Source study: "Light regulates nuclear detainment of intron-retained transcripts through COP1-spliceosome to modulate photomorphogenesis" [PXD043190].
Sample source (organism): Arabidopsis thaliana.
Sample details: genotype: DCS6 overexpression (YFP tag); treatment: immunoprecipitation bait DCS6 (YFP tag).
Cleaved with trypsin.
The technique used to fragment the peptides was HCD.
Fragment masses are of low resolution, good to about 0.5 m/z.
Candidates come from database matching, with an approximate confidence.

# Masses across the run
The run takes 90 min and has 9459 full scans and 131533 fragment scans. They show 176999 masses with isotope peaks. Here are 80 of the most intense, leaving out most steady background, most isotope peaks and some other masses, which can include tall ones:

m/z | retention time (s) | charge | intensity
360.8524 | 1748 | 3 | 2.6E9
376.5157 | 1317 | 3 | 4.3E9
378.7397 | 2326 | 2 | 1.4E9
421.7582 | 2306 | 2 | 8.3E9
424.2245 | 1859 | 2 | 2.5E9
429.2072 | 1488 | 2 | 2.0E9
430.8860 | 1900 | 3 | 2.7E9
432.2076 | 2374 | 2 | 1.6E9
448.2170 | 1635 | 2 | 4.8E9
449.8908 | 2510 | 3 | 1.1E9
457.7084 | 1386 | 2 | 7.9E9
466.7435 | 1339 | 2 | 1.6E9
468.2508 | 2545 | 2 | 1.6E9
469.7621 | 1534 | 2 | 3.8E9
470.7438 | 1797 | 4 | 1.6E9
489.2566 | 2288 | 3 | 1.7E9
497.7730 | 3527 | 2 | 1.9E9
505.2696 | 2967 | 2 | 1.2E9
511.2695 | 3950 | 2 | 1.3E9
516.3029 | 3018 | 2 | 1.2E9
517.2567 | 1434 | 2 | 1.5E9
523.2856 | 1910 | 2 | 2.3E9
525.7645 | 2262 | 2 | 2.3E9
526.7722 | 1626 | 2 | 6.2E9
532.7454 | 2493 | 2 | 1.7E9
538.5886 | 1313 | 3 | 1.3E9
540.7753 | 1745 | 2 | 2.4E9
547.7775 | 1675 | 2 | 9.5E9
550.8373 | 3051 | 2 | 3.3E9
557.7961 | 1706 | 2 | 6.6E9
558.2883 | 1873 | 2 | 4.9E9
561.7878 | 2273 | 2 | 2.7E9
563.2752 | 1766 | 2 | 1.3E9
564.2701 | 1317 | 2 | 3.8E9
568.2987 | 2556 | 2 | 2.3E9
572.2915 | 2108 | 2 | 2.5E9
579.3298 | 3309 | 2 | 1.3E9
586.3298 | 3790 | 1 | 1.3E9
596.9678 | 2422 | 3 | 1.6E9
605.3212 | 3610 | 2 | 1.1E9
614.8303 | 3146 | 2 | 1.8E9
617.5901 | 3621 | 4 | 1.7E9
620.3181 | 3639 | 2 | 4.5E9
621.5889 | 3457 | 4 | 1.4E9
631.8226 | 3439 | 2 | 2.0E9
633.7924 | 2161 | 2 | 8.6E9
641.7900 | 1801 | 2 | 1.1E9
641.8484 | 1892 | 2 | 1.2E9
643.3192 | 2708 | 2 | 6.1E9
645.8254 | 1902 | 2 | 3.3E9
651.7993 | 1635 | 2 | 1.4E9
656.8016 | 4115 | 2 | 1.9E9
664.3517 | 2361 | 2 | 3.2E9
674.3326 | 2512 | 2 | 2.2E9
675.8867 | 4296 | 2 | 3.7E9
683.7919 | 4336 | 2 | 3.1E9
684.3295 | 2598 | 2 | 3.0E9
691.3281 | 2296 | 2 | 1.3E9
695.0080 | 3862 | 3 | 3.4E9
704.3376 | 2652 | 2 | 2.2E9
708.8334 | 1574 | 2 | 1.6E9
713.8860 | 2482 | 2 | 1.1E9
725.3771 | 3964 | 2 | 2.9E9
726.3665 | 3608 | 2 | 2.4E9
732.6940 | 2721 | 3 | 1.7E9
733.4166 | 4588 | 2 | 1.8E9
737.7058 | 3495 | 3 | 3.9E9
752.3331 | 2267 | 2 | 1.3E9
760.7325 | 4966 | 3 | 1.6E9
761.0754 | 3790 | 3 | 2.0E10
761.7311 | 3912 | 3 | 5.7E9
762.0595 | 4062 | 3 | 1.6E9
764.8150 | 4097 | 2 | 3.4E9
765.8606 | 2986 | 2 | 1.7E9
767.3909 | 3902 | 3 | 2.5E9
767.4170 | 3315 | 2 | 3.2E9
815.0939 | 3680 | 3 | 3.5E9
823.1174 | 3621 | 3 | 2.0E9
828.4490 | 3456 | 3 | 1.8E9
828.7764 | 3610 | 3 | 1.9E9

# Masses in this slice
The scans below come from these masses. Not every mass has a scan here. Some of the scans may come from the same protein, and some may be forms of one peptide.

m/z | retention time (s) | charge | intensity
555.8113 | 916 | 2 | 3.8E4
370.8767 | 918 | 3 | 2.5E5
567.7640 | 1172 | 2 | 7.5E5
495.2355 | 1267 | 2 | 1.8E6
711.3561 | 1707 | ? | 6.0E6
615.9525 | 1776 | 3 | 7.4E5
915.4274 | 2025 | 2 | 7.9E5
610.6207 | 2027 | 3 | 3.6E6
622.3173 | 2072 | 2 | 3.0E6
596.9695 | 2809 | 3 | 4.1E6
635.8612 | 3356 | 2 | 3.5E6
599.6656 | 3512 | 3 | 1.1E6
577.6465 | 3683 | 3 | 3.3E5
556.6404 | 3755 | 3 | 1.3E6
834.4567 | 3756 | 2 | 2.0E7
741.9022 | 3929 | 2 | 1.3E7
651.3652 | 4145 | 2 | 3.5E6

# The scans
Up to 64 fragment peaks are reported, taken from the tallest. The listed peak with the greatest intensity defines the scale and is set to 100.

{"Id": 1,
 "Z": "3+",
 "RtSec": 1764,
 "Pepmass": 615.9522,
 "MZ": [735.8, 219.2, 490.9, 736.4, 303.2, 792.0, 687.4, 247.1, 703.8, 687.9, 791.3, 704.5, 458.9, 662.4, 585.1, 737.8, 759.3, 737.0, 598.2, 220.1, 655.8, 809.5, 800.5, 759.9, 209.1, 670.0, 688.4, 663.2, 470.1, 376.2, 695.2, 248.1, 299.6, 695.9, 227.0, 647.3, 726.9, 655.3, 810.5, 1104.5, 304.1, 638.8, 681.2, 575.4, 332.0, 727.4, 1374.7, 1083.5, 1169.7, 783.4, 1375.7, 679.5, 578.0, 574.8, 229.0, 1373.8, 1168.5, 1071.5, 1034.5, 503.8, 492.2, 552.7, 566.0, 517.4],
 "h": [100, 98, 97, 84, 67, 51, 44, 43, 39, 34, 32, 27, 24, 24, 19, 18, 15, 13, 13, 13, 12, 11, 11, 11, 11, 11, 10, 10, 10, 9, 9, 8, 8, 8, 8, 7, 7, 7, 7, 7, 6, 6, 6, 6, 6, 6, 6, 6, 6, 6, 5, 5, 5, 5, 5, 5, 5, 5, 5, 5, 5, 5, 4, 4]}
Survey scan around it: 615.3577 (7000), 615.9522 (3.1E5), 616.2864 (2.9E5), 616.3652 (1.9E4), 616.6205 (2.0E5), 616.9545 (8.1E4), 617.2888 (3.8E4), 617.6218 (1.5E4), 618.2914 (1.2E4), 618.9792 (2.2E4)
Peak annotations: 219.2 is a2, 247.1 is b2, 303.2 is y2, 376.2 is b3, 458.9 is y11 3+, 490.9 is y12 3+, 517.4 is y8 2+, 638.8 is y10 2+, 662.4 is y5, 687.4 is y11 2+, 726.9 is y12-H2O 2+, 735.8 is y12 2+, 800.5 is y13 2+, 1373.8 is y11
Assignment: FVEPPENNEKPM(ox)DQR (0.99)
Protein: Vesicle-associated protein 4-2 (PVA42, Q8VYN2)

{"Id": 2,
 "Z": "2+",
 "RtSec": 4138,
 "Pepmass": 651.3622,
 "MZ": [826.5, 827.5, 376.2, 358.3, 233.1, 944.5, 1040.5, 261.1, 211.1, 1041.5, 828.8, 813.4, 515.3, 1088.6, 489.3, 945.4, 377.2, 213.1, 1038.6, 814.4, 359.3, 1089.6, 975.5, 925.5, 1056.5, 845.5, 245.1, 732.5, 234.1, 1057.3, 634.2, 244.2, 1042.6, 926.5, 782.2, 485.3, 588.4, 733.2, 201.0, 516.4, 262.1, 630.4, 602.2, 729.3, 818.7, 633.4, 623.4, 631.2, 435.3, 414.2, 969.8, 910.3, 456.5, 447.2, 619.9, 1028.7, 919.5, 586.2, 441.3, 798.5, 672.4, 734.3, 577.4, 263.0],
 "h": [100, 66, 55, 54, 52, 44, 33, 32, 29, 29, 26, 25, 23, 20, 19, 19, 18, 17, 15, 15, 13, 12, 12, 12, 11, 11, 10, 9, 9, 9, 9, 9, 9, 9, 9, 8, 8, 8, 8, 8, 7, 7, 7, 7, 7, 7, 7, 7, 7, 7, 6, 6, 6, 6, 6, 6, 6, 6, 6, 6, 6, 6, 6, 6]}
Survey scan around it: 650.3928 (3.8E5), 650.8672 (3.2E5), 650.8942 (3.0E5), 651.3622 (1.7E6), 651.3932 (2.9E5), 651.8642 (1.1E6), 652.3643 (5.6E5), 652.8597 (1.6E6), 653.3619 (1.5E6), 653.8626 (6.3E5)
Peak annotations: 213.1 is b2, 261.1 is y2, 358.3 is y3, 359.3 is y3 isotope, 489.3 is y4, 602.2 is y5, 672.4 is a6, 813.4 is b7, 814.4 is b7 isotope, 944.5 is b8, 945.4 is b8 isotope
Assignment: VLDKPFLMPIE (0.99)
Protein: Elongation factor Tu, mitochondrial (TUFA, Q9ZT91)

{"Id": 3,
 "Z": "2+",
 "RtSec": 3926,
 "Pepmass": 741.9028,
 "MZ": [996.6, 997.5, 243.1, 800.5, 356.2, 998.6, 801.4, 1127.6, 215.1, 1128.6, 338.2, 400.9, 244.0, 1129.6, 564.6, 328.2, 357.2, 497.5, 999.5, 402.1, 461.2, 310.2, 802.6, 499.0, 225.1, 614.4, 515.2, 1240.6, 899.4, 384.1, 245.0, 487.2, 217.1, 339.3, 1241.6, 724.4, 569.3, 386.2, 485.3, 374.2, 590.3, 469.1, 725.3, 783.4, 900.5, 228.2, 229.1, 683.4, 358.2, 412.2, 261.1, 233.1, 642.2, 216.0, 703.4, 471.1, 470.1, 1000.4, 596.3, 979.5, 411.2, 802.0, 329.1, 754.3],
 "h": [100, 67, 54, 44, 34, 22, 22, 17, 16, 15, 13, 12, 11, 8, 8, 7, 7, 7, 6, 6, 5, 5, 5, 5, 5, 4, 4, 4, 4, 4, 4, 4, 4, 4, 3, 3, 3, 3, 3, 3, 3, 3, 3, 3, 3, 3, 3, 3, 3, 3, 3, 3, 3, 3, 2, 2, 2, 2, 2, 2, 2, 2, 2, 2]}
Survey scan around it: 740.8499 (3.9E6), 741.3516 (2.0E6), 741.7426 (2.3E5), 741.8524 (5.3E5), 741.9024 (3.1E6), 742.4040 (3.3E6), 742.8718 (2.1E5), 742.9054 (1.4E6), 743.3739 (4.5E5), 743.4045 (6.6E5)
Peak annotations: 215.1 is a2, 225.1 is b2-H2O, 243.1 is b2, 328.2 is a3, 338.2 is b3-H2O, 356.2 is b3, 357.2 is b3 isotope, 400.9 is y7 2+, 461.2 is y4, 487.2 is b4, 590.3 is y5, 683.4 is b6, 703.4 is y6, 783.4 is y7-NH3, 800.5 is y7, 801.4 is y7 isotope, 979.5 is y9-NH3, 996.6 is y9, 997.5 is y9 isotope, 1127.6 is y10, 1128.6 is y10 isotope, 1240.6 is y11, 1241.6 is y11 isotope
Assignment: ELIMPVPLETGQR (0.99)
Protein: Elongation factor Tu, mitochondrial (TUFA, Q9ZT91)

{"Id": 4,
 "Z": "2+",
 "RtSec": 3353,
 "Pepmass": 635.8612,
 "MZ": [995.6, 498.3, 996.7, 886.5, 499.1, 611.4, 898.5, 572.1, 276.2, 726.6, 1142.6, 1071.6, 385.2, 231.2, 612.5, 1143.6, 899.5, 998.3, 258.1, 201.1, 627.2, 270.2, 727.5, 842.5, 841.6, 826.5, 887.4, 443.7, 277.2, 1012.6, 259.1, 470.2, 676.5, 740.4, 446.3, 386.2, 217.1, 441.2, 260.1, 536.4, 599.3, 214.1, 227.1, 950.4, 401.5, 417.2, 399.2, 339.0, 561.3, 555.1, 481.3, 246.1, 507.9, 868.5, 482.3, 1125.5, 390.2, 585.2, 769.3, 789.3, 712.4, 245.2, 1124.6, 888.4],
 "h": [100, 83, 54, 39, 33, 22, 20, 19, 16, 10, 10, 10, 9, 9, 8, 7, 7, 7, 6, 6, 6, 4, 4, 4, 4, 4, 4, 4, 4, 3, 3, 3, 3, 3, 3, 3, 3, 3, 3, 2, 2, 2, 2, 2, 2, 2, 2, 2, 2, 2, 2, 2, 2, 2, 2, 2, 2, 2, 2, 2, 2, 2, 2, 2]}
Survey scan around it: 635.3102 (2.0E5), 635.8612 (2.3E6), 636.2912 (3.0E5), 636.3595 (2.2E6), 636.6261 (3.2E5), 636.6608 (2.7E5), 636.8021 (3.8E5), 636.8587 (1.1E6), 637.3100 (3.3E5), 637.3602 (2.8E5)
Peak annotations: 258.1 is b2-H2O, 270.2 is y2-H2O, 276.2 is b2, 481.3 is y4-NH3, 498.3 is y4, 499.1 is y4 isotope, 572.1 is y10 2+, 611.4 is y5, 612.5 is y5 isotope, 726.6 is y6, 727.5 is y6 isotope, 841.6 is y7, 842.5 is a8, 898.5 is y8, 899.5 is y8 isotope, 995.6 is y9, 996.7 is y9 isotope, 1124.6 is y10-H2O, 1142.6 is y10, 1143.6 is y10 isotope
Assignment: KFPGDDIPIIR (0.90) or KFPGDDIIPIR (0.10)
These differ by one swap of neighbours.
Protein: Elongation factor Tu, mitochondrial (TUFA, Q9ZT91)

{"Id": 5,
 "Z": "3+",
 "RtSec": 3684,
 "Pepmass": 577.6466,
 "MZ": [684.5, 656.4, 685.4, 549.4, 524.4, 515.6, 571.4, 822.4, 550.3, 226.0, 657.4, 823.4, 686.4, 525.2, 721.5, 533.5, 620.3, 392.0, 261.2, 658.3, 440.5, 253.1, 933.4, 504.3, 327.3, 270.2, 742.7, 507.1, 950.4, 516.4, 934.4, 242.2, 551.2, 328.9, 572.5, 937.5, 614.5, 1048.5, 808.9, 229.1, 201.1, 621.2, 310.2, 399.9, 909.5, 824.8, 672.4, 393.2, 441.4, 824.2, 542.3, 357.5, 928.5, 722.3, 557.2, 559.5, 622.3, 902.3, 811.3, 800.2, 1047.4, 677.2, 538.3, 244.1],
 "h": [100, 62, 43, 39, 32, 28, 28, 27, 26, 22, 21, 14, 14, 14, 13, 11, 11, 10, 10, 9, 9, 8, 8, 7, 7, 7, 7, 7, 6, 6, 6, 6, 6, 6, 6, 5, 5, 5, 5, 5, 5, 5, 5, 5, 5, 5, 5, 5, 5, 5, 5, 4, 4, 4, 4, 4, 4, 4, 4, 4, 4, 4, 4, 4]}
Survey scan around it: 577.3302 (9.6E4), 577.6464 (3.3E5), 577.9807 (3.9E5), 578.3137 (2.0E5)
Peak annotations: 242.2 is a2, 253.1 is b2-NH3, 261.2 is y2, 270.2 is b2, 524.4 is y9 2+, 571.4 is b5, 572.5 is b5 isotope, 620.3 is y5, 621.2 is y5 isotope, 656.4 is a6, 684.5 is b6, 685.4 is b6 isotope, 721.5 is y6, 722.3 is y6 isotope, 822.4 is y7, 823.4 is y7 isotope, 909.5 is b8, 933.4 is y8-NH3, 934.4 is y8-NH3 isotope, 950.4 is y8
Assignment: IRFPGLPQTTLDMNK (0.99)
Protein: Rop guanine nucleotide exchange factor 1 (ROPGEF1, Q93ZY2)

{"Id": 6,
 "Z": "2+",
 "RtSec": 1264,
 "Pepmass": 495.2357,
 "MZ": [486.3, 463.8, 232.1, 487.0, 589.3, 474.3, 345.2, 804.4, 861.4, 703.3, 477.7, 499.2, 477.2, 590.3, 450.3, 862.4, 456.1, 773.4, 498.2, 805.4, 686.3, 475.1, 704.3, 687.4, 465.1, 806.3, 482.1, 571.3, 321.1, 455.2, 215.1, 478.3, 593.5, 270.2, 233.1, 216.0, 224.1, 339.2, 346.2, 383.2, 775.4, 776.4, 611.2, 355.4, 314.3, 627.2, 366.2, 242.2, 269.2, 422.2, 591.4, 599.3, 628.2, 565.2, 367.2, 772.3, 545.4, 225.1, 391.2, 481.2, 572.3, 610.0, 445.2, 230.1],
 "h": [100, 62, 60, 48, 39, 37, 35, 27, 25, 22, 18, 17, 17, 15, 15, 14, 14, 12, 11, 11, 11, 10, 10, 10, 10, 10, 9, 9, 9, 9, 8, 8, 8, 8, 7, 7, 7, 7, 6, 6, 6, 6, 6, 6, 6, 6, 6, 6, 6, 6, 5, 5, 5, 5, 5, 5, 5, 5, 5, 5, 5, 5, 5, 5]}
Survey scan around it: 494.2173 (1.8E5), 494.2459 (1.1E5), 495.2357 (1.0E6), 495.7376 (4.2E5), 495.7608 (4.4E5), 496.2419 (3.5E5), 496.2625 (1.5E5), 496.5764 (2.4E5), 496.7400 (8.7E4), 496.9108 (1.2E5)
Peak annotations: 215.1 is y2-NH3, 232.1 is y2, 269.2 is b3-H2O, 270.2 is b3-NH3, 345.2 is y3, 383.2 is b4-H2O, 474.3 is y4, 475.1 is y4 isotope, 486.3 is prec-H2O 2+, 498.2 is b5-H2O, 499.2 is b5-NH3, 571.3 is y5-H2O, 589.3 is y5, 590.3 is y5 isotope, 627.2 is b6-H2O, 686.3 is y6-NH3, 703.3 is y6, 704.3 is y6 isotope, 804.4 is y7, 805.4 is y7 isotope, 861.4 is y8, 862.4 is y8 isotope
Assignment: QGTNDEIGR (0.99)
Protein: Elongation factor Tu, mitochondrial (TUFA, Q9ZT91)

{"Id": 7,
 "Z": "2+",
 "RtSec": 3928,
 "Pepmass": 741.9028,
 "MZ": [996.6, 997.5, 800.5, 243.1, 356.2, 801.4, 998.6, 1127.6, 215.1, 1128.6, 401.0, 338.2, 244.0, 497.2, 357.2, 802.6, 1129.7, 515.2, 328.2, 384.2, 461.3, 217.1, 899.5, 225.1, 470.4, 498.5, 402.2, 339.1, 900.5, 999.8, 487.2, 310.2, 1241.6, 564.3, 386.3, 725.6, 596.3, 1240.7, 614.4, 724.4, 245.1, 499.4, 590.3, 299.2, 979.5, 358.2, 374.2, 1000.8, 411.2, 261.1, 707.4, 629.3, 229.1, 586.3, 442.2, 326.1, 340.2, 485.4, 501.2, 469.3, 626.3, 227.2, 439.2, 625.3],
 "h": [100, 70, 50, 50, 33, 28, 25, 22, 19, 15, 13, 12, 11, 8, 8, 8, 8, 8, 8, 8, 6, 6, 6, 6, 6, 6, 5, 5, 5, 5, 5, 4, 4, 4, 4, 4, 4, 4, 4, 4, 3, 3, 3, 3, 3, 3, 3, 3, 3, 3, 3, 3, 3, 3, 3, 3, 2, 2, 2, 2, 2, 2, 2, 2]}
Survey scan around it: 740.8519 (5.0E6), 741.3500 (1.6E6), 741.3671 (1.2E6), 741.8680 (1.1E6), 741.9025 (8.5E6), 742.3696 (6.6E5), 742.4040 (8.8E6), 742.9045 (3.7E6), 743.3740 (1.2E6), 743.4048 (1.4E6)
Same precursor as scan 3 and at about the same time. The peaks in common include that scan's b4, y4, y5, y7, y7 2+, y9, y10 and y11.
Peak annotations: 215.1 is a2, 225.1 is b2-H2O, 243.1 is b2, 328.2 is a3, 338.2 is b3-H2O, 356.2 is b3, 357.2 is b3 isotope, 401.0 is y7 2+, 461.3 is y4, 469.3 is b4-H2O, 487.2 is b4, 564.3 is y10 2+, 590.3 is y5, 800.5 is y7, 801.4 is y7 isotope, 899.5 is y8, 979.5 is y9-NH3, 996.6 is y9, 997.5 is y9 isotope, 1127.6 is y10, 1128.6 is y10 isotope, 1240.7 is y11
Assignment: ELIMPVPLETGQR (0.99)
Protein: Elongation factor Tu, mitochondrial (TUFA, Q9ZT91)

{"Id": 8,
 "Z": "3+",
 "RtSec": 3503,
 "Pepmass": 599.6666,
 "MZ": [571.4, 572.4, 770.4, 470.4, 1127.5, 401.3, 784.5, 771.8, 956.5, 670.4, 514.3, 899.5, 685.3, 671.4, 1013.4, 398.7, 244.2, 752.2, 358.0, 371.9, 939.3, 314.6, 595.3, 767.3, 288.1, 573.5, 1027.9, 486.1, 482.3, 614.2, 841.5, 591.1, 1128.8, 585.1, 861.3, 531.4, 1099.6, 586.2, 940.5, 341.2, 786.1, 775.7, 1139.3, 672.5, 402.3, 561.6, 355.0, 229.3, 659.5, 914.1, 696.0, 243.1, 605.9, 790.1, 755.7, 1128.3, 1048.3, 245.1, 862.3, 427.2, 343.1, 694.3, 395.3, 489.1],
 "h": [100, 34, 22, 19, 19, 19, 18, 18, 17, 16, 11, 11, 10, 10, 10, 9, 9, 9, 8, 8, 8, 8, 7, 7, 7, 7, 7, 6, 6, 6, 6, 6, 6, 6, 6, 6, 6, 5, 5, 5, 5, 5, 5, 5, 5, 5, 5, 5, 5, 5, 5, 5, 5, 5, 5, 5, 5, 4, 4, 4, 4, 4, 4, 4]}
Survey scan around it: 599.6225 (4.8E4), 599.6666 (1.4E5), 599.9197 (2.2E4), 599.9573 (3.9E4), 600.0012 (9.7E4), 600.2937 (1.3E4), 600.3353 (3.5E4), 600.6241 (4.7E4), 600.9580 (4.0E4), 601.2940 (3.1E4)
Peak annotations: 288.1 is y2, 401.3 is y3, 402.3 is y3 isotope, 470.4 is b4 or y9-NH3 2+, 514.3 is y4 or y10 2+, 571.4 is y5, 572.4 is y5 isotope, 670.4 is y6, 770.4 is b7, 784.5 is y7, 841.5 is b8, 899.5 is y8, 956.5 is y9, 1013.4 is b10, 1127.5 is b11
Assignment: KILDN(deam)GQAGDNVGLLLR (0.95)
Protein: Elongation factor Tu, mitochondrial (TUFA, Q9ZT91)

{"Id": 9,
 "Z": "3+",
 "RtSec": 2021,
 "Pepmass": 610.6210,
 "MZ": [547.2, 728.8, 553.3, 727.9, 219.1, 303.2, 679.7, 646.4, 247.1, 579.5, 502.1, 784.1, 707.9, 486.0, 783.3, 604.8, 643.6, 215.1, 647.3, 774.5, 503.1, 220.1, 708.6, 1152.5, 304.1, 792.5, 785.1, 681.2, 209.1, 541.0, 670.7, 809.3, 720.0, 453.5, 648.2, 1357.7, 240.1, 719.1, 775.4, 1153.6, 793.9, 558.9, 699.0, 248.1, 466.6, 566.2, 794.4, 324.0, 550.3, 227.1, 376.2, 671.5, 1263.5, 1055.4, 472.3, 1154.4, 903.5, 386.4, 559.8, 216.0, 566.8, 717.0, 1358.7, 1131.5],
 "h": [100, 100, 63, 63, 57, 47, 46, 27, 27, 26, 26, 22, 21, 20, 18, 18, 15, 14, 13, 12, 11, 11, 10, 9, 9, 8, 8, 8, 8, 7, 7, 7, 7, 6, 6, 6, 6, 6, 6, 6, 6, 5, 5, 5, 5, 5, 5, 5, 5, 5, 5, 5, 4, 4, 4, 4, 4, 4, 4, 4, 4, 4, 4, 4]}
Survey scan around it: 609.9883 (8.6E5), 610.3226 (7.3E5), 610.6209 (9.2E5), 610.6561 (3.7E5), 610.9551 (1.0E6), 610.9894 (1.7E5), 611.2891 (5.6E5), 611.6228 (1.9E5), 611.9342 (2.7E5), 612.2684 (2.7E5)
Against scan 1, the neutral mass is about 15.99 Da lighter. The peaks in common include that scan's b2, b3 and y2. Moved by the same mass, divided by the ion's charge: scan 1's y5 to 646.4, y11 to 1357.7, y11 2+ to 679.7, y12 2+ to 727.9, y12 3+ to 486.0.
Peak annotations: 219.1 is a2, 247.1 is b2, 303.2 is y2, 376.2 is b3, 486.0 is y12 3+, 566.2 is y9 2+, 604.8 is prec-H2O 3+, 646.4 is y5, 647.3 is y5 isotope, 679.7 is y11 2+, 681.2 is b6-H2O, 727.9 is y12 2+, 774.5 is y6, 775.4 is y6 isotope, 783.3 is y13-H2O 2+, 792.5 is y13 2+, 903.5 is y7, 1131.5 is y9, 1357.7 is y11, 1358.7 is y11 isotope
Assignment: FVEPPENNEKPMDQR (0.99)
Protein: Vesicle-associated protein 4-2 (PVA42, Q8VYN2)

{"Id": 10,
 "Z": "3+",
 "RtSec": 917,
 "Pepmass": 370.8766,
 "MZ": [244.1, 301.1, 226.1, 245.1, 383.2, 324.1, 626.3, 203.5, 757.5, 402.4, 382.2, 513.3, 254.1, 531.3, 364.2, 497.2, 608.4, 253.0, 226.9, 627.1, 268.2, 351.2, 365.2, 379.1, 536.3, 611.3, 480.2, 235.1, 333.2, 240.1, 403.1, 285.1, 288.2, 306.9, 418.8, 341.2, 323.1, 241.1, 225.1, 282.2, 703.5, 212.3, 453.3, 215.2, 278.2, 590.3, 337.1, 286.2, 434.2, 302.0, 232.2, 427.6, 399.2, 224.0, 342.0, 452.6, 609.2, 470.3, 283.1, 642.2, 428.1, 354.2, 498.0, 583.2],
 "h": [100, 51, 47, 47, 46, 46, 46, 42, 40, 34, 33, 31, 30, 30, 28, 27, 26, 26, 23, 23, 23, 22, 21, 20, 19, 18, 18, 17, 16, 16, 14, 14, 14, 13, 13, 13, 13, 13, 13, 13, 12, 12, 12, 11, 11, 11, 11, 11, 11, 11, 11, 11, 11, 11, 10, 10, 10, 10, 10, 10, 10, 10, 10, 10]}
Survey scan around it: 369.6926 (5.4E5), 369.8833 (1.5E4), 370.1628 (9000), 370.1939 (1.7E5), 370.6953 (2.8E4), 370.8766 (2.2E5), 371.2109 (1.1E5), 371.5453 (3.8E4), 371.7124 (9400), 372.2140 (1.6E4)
Peak annotations: 226.1 is y2-H2O or b4 2+, 244.1 is y2, 301.1 is y3, 354.2 is b3, 402.4 is y4, 428.1 is y8 2+, 434.2 is b8 2+ or b4-NH3, 531.3 is y5, 757.5 is y7
Assignment: KKPPEETGPK (0.99)
Protein: Vesicle-associated protein 4-2 (PVA42, Q8VYN2)

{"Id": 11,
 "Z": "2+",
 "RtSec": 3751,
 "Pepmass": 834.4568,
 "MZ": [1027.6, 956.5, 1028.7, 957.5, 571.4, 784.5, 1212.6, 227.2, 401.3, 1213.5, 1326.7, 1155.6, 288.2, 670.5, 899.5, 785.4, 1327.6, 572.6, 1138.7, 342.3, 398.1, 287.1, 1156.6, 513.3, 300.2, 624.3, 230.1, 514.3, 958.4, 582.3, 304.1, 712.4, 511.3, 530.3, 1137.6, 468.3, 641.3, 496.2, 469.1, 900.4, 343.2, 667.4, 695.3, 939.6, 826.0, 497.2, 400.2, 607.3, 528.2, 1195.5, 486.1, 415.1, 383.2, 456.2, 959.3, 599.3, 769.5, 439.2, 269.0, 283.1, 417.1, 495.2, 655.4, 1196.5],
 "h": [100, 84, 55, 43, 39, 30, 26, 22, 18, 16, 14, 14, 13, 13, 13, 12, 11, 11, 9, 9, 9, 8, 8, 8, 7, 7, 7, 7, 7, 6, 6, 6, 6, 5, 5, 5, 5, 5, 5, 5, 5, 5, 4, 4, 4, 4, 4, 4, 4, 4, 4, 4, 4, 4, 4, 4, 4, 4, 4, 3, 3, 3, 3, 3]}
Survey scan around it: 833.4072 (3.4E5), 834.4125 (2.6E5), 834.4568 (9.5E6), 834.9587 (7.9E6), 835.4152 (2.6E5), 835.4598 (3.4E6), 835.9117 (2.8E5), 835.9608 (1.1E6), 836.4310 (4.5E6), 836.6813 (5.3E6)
Against scan 8, this peptide measures about 129.08 Da lighter. Recurring here: that scan's y2, y3, y5, y6, y7, y8 and y9. Moved by the same mass: that scan's b7 to 641.3 (b6 here), b8 to 712.4 (b7 here).
Peak annotations: 227.2 is b2, 288.2 is y2, 342.3 is b3, 383.2 is y3-H2O, 401.3 is y3, 439.2 is b4-NH3, 456.2 is b4, 495.2 is b5-H2O, 496.2 is b5-NH3, 513.3 is b5, 571.4 is y5, 572.6 is y5 isotope, 624.3 is b6-NH3, 641.3 is b6, 670.5 is y6, 695.3 is b7-NH3, 712.4 is b7, 769.5 is b8, 784.5 is y7, 785.4 is y7 isotope, 899.5 is y8, 900.4 is y8 isotope, 939.6 is y9-NH3, 956.5 is y9, 957.5 is y9 isotope, 1027.6 is y10, 1028.7 is y10 isotope, 1138.7 is y11-NH3, 1155.6 is y11, 1156.6 is y11 isotope, 1195.5 is y12-NH3, 1196.5 is y12-NH3 isotope, 1212.6 is y12, 1213.5 is y12 isotope, 1326.7 is y13, 1327.6 is y13 isotope
Assignment: ILDNGQAGDNVGLLLR (0.99)
Protein: Elongation factor Tu, mitochondrial (TUFA, Q9ZT91)

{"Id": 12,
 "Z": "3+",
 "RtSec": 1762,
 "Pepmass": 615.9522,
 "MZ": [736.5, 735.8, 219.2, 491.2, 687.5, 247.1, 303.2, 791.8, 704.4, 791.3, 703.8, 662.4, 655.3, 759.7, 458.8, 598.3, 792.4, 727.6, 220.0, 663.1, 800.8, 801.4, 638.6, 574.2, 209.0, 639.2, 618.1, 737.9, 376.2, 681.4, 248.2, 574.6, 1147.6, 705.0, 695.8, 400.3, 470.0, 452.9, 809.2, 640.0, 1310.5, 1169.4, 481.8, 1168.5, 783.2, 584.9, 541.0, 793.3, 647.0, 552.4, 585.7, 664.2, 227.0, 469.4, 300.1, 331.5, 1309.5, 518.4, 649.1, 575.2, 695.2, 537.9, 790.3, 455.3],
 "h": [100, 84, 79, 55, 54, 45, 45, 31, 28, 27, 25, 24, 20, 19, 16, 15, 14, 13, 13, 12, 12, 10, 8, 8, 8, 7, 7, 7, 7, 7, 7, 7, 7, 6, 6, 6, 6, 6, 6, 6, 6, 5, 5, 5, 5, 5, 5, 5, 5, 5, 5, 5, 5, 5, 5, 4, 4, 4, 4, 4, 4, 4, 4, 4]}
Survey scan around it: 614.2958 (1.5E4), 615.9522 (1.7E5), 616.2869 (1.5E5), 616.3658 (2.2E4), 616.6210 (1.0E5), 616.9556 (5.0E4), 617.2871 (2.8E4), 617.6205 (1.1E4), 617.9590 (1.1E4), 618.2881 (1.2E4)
The same precursor as scan 1 and at about the same time. The peaks in common include that scan's y2, y5, y10 2+, y11 2+, y11 3+, y12 2+, y12 3+ and y13 2+.
Peak annotations: 219.2 is a2, 247.1 is b2, 303.2 is y2, 376.2 is b3, 458.8 is y11 3+, 491.2 is y12 3+, 574.2 is y9 2+, 638.6 is y10 2+, 662.4 is y5, 681.4 is b6-H2O, 687.5 is y11 2+, 735.8 is y12 2+, 790.3 is y6, 791.3 is y13-H2O 2+, 800.8 is y13 2+, 1147.6 is y9
Assignment: FVEPPENNEKPM(ox)DQR (0.99)
Protein: Vesicle-associated protein 4-2 (PVA42, Q8VYN2)

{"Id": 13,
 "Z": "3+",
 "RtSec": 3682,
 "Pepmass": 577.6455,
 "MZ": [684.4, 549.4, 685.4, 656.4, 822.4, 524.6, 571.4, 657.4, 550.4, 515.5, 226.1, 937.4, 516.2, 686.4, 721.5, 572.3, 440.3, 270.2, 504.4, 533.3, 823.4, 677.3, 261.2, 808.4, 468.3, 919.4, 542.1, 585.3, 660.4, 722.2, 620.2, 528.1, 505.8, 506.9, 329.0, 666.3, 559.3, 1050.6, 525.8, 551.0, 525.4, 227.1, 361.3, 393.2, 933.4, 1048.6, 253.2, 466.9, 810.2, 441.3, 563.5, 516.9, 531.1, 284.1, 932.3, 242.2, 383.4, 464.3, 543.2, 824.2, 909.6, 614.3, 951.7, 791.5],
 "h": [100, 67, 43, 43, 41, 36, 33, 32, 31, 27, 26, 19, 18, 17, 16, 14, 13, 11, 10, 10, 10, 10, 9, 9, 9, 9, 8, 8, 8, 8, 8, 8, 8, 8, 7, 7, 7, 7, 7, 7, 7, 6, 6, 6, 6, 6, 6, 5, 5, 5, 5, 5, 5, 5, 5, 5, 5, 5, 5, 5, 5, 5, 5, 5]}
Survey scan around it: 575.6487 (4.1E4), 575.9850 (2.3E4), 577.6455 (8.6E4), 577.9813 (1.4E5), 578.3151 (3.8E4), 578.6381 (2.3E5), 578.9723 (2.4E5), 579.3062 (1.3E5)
The same precursor as scan 5 and at about the same time. Recurring here: that scan's b5, b6, b8, y2, y5, y6, y7 and y9 2+.
Peak annotations: 242.2 is a2, 253.2 is b2-NH3, 261.2 is y2, 270.2 is b2, 361.3 is y6 2+, 505.8 is b9 2+, 515.5 is y9-H2O 2+, 524.6 is y9 2+, 571.4 is b5, 572.3 is b5 isotope, 620.2 is y5, 656.4 is a6, 684.4 is b6, 685.4 is b6 isotope, 721.5 is y6, 822.4 is y7, 823.4 is y7 isotope, 909.6 is b8
Assignment: IRFPGLPQTTLDMNK (0.99)
Protein: Rop guanine nucleotide exchange factor 1 (ROPGEF1, Q93ZY2)

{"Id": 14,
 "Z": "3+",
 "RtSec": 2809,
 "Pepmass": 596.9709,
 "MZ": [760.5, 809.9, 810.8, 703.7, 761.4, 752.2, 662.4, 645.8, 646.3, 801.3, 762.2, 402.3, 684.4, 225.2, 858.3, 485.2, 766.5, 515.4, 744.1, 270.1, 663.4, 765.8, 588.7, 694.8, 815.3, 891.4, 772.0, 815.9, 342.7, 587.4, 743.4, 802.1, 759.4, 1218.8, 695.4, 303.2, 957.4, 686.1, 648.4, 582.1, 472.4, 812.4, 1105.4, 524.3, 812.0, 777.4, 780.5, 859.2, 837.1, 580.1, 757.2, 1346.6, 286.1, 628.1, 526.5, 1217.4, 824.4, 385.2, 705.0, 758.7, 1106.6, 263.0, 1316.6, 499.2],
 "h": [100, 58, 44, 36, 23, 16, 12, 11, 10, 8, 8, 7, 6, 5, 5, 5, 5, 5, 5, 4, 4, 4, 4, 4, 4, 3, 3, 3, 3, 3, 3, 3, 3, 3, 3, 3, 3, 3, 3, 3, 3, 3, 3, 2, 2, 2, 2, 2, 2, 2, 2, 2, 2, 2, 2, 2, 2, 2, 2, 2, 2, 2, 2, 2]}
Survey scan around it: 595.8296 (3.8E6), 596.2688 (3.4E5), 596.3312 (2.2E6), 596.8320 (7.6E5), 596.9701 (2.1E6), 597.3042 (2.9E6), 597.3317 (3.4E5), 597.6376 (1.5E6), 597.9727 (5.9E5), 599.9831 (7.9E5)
Peak annotations: 270.1 is b3, 303.2 is y2, 402.3 is y3, 499.2 is b5, 515.4 is y4, 524.3 is y8 2+, 645.8 is y10 2+, 662.4 is y5, 663.4 is y5 isotope, 703.7 is y11 2+, 744.1 is b13 2+, 759.4 is y6-H2O, 760.5 is y12 2+, 777.4 is y6, 801.3 is y13-H2O 2+ or y13-NH3 2+, 809.9 is y13 2+, 891.4 is y7
Assignment: GLVNDNERNDFLVQR (0.99)
Protein: Rop guanine nucleotide exchange factor 1 (ROPGEF1, Q93ZY2)

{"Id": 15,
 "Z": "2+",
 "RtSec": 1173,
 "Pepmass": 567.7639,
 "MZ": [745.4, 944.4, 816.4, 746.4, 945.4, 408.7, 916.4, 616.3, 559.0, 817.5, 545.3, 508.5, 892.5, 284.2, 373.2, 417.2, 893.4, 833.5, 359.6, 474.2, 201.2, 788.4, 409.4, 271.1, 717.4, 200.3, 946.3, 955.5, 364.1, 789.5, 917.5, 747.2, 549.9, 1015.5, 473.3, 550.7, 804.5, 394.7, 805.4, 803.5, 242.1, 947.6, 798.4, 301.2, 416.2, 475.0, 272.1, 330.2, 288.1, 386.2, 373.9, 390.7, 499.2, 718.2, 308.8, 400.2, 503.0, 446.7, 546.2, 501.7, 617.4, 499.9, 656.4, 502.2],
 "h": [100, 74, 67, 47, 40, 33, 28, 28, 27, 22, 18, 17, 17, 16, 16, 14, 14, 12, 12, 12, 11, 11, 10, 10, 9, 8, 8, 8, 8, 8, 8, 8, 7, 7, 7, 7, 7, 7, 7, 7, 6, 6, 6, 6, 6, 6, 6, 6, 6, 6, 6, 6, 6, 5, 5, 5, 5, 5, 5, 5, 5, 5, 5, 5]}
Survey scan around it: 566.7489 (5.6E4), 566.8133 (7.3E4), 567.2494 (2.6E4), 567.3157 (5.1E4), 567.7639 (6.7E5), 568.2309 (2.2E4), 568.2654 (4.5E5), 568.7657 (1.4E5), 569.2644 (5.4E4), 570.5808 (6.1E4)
Peak annotations: 271.1 is b2-NH3, 288.1 is b2, 301.2 is y3-H2O, 373.2 is y4-NH3 or b6 2+, 408.7 is b7 2+, 416.2 is b3, 508.5 is b9 2+, 545.3 is b4, 546.2 is b4 isotope, 559.0 is prec-H2O 2+, 616.3 is b5, 617.4 is b5 isotope, 717.4 is a6, 745.4 is b6, 746.4 is b6 isotope, 788.4 is a7, 798.4 is b7-H2O, 816.4 is b7, 817.5 is b7 isotope, 916.4 is a8, 944.4 is b8, 945.4 is b8 isotope, 1015.5 is b9
Assignment: MRQEAEAQAT (0.99)
Protein: SH3 domain-containing protein 2 (SH3P2, Q8VWF1)

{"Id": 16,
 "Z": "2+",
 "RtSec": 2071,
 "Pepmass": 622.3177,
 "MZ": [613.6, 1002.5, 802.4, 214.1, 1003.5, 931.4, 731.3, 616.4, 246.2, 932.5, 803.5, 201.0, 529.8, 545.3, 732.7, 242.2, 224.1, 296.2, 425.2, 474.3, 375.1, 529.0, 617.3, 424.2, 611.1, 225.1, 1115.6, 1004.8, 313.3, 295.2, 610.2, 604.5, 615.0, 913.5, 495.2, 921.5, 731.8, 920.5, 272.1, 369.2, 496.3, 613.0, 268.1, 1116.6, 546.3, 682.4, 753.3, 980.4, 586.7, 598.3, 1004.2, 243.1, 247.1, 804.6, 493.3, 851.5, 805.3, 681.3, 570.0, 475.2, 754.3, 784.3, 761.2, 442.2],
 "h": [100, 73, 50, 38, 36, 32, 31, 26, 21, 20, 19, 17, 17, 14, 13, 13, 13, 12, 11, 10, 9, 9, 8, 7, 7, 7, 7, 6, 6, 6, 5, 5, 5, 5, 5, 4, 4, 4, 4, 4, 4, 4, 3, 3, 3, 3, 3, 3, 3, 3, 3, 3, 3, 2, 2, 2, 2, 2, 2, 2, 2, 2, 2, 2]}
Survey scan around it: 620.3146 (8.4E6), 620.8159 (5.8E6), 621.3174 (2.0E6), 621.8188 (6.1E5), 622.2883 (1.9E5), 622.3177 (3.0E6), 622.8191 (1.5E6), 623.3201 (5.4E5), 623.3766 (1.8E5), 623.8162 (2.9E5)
Peak annotations: 214.1 is a2, 224.1 is b2-H2O, 242.2 is b2, 246.2 is y2, 295.2 is b3-H2O, 296.2 is b3-NH3, 313.3 is b3, 375.1 is y3, 424.2 is b4-H2O, 425.2 is b4-NH3, 442.2 is b4, 474.3 is y4, 475.2 is y4 isotope, 495.2 is b5-H2O, 545.3 is y5, 546.3 is y5 isotope, 598.3 is y6-H2O, 610.2 is b6-H2O, 613.6 is prec-H2O 2+, 616.4 is y6, 617.3 is y6 isotope, 681.3 is b7-H2O, 682.4 is b7-NH3, 731.3 is y7, 753.3 is b8-NH3, 784.3 is y8-H2O, 802.4 is y8, 803.5 is y8 isotope, 851.5 is b9-H2O, 913.5 is y9-H2O, 931.4 is y9, 932.5 is y9 isotope, 1002.5 is y10, 1003.5 is y10 isotope, 1115.6 is y11, 1116.6 is y11 isotope
Assignment: QLAEADAAVEAR (0.99)
Protein: Vesicle-associated protein 4-2 (PVA42, Q8VYN2)

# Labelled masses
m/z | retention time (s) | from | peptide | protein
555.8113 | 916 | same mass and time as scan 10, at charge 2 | KKPPEETGPK | PVA42
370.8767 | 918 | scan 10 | KKPPEETGPK | PVA42
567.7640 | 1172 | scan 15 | MRQEAEAQAT | SH3P2
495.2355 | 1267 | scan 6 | QGTNDEIGR | TUFA
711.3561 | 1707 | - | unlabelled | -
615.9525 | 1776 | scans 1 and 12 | FVEPPENNEKPM(ox)DQR | PVA42
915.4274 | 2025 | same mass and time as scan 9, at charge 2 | FVEPPENNEKPMDQR | PVA42
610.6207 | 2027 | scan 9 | FVEPPENNEKPMDQR | PVA42
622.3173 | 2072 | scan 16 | QLAEADAAVEAR | PVA42
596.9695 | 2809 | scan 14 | GLVNDNERNDFLVQR | ROPGEF1
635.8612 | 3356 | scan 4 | KFPGDDIPIIR | TUFA
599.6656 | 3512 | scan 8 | KILDN(deam)GQAGDNVGLLLR | TUFA
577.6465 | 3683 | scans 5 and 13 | IRFPGLPQTTLDMNK | ROPGEF1
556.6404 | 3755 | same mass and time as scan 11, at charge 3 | ILDNGQAGDNVGLLLR | TUFA
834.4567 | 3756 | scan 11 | ILDNGQAGDNVGLLLR | TUFA
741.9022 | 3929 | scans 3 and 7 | ELIMPVPLETGQR | TUFA
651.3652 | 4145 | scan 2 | VLDKPFLMPIE | TUFA

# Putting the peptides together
- Scans 1, 9, 10, 12 and 16: 3 peptides of Vesicle-associated protein 4-2 (PVA42, Q8VYN2). These scans cover residues 174-188 and 244-265 of its 295 residues.
- Scans 2, 3, 4, 6, 7, 8 and 11: 6 peptides of Elongation factor Tu, mitochondrial (TUFA, Q9ZT91). These scans cover residues 217-227, 235-243, 263-273, 324-340 and 422-434 of its 454 residues.
- Scans 5, 13 and 14: 2 peptides of Rop guanine nucleotide exchange factor 1 (ROPGEF1, Q93ZY2). These scans cover residues 377-391 and 401-415 of its 548 residues.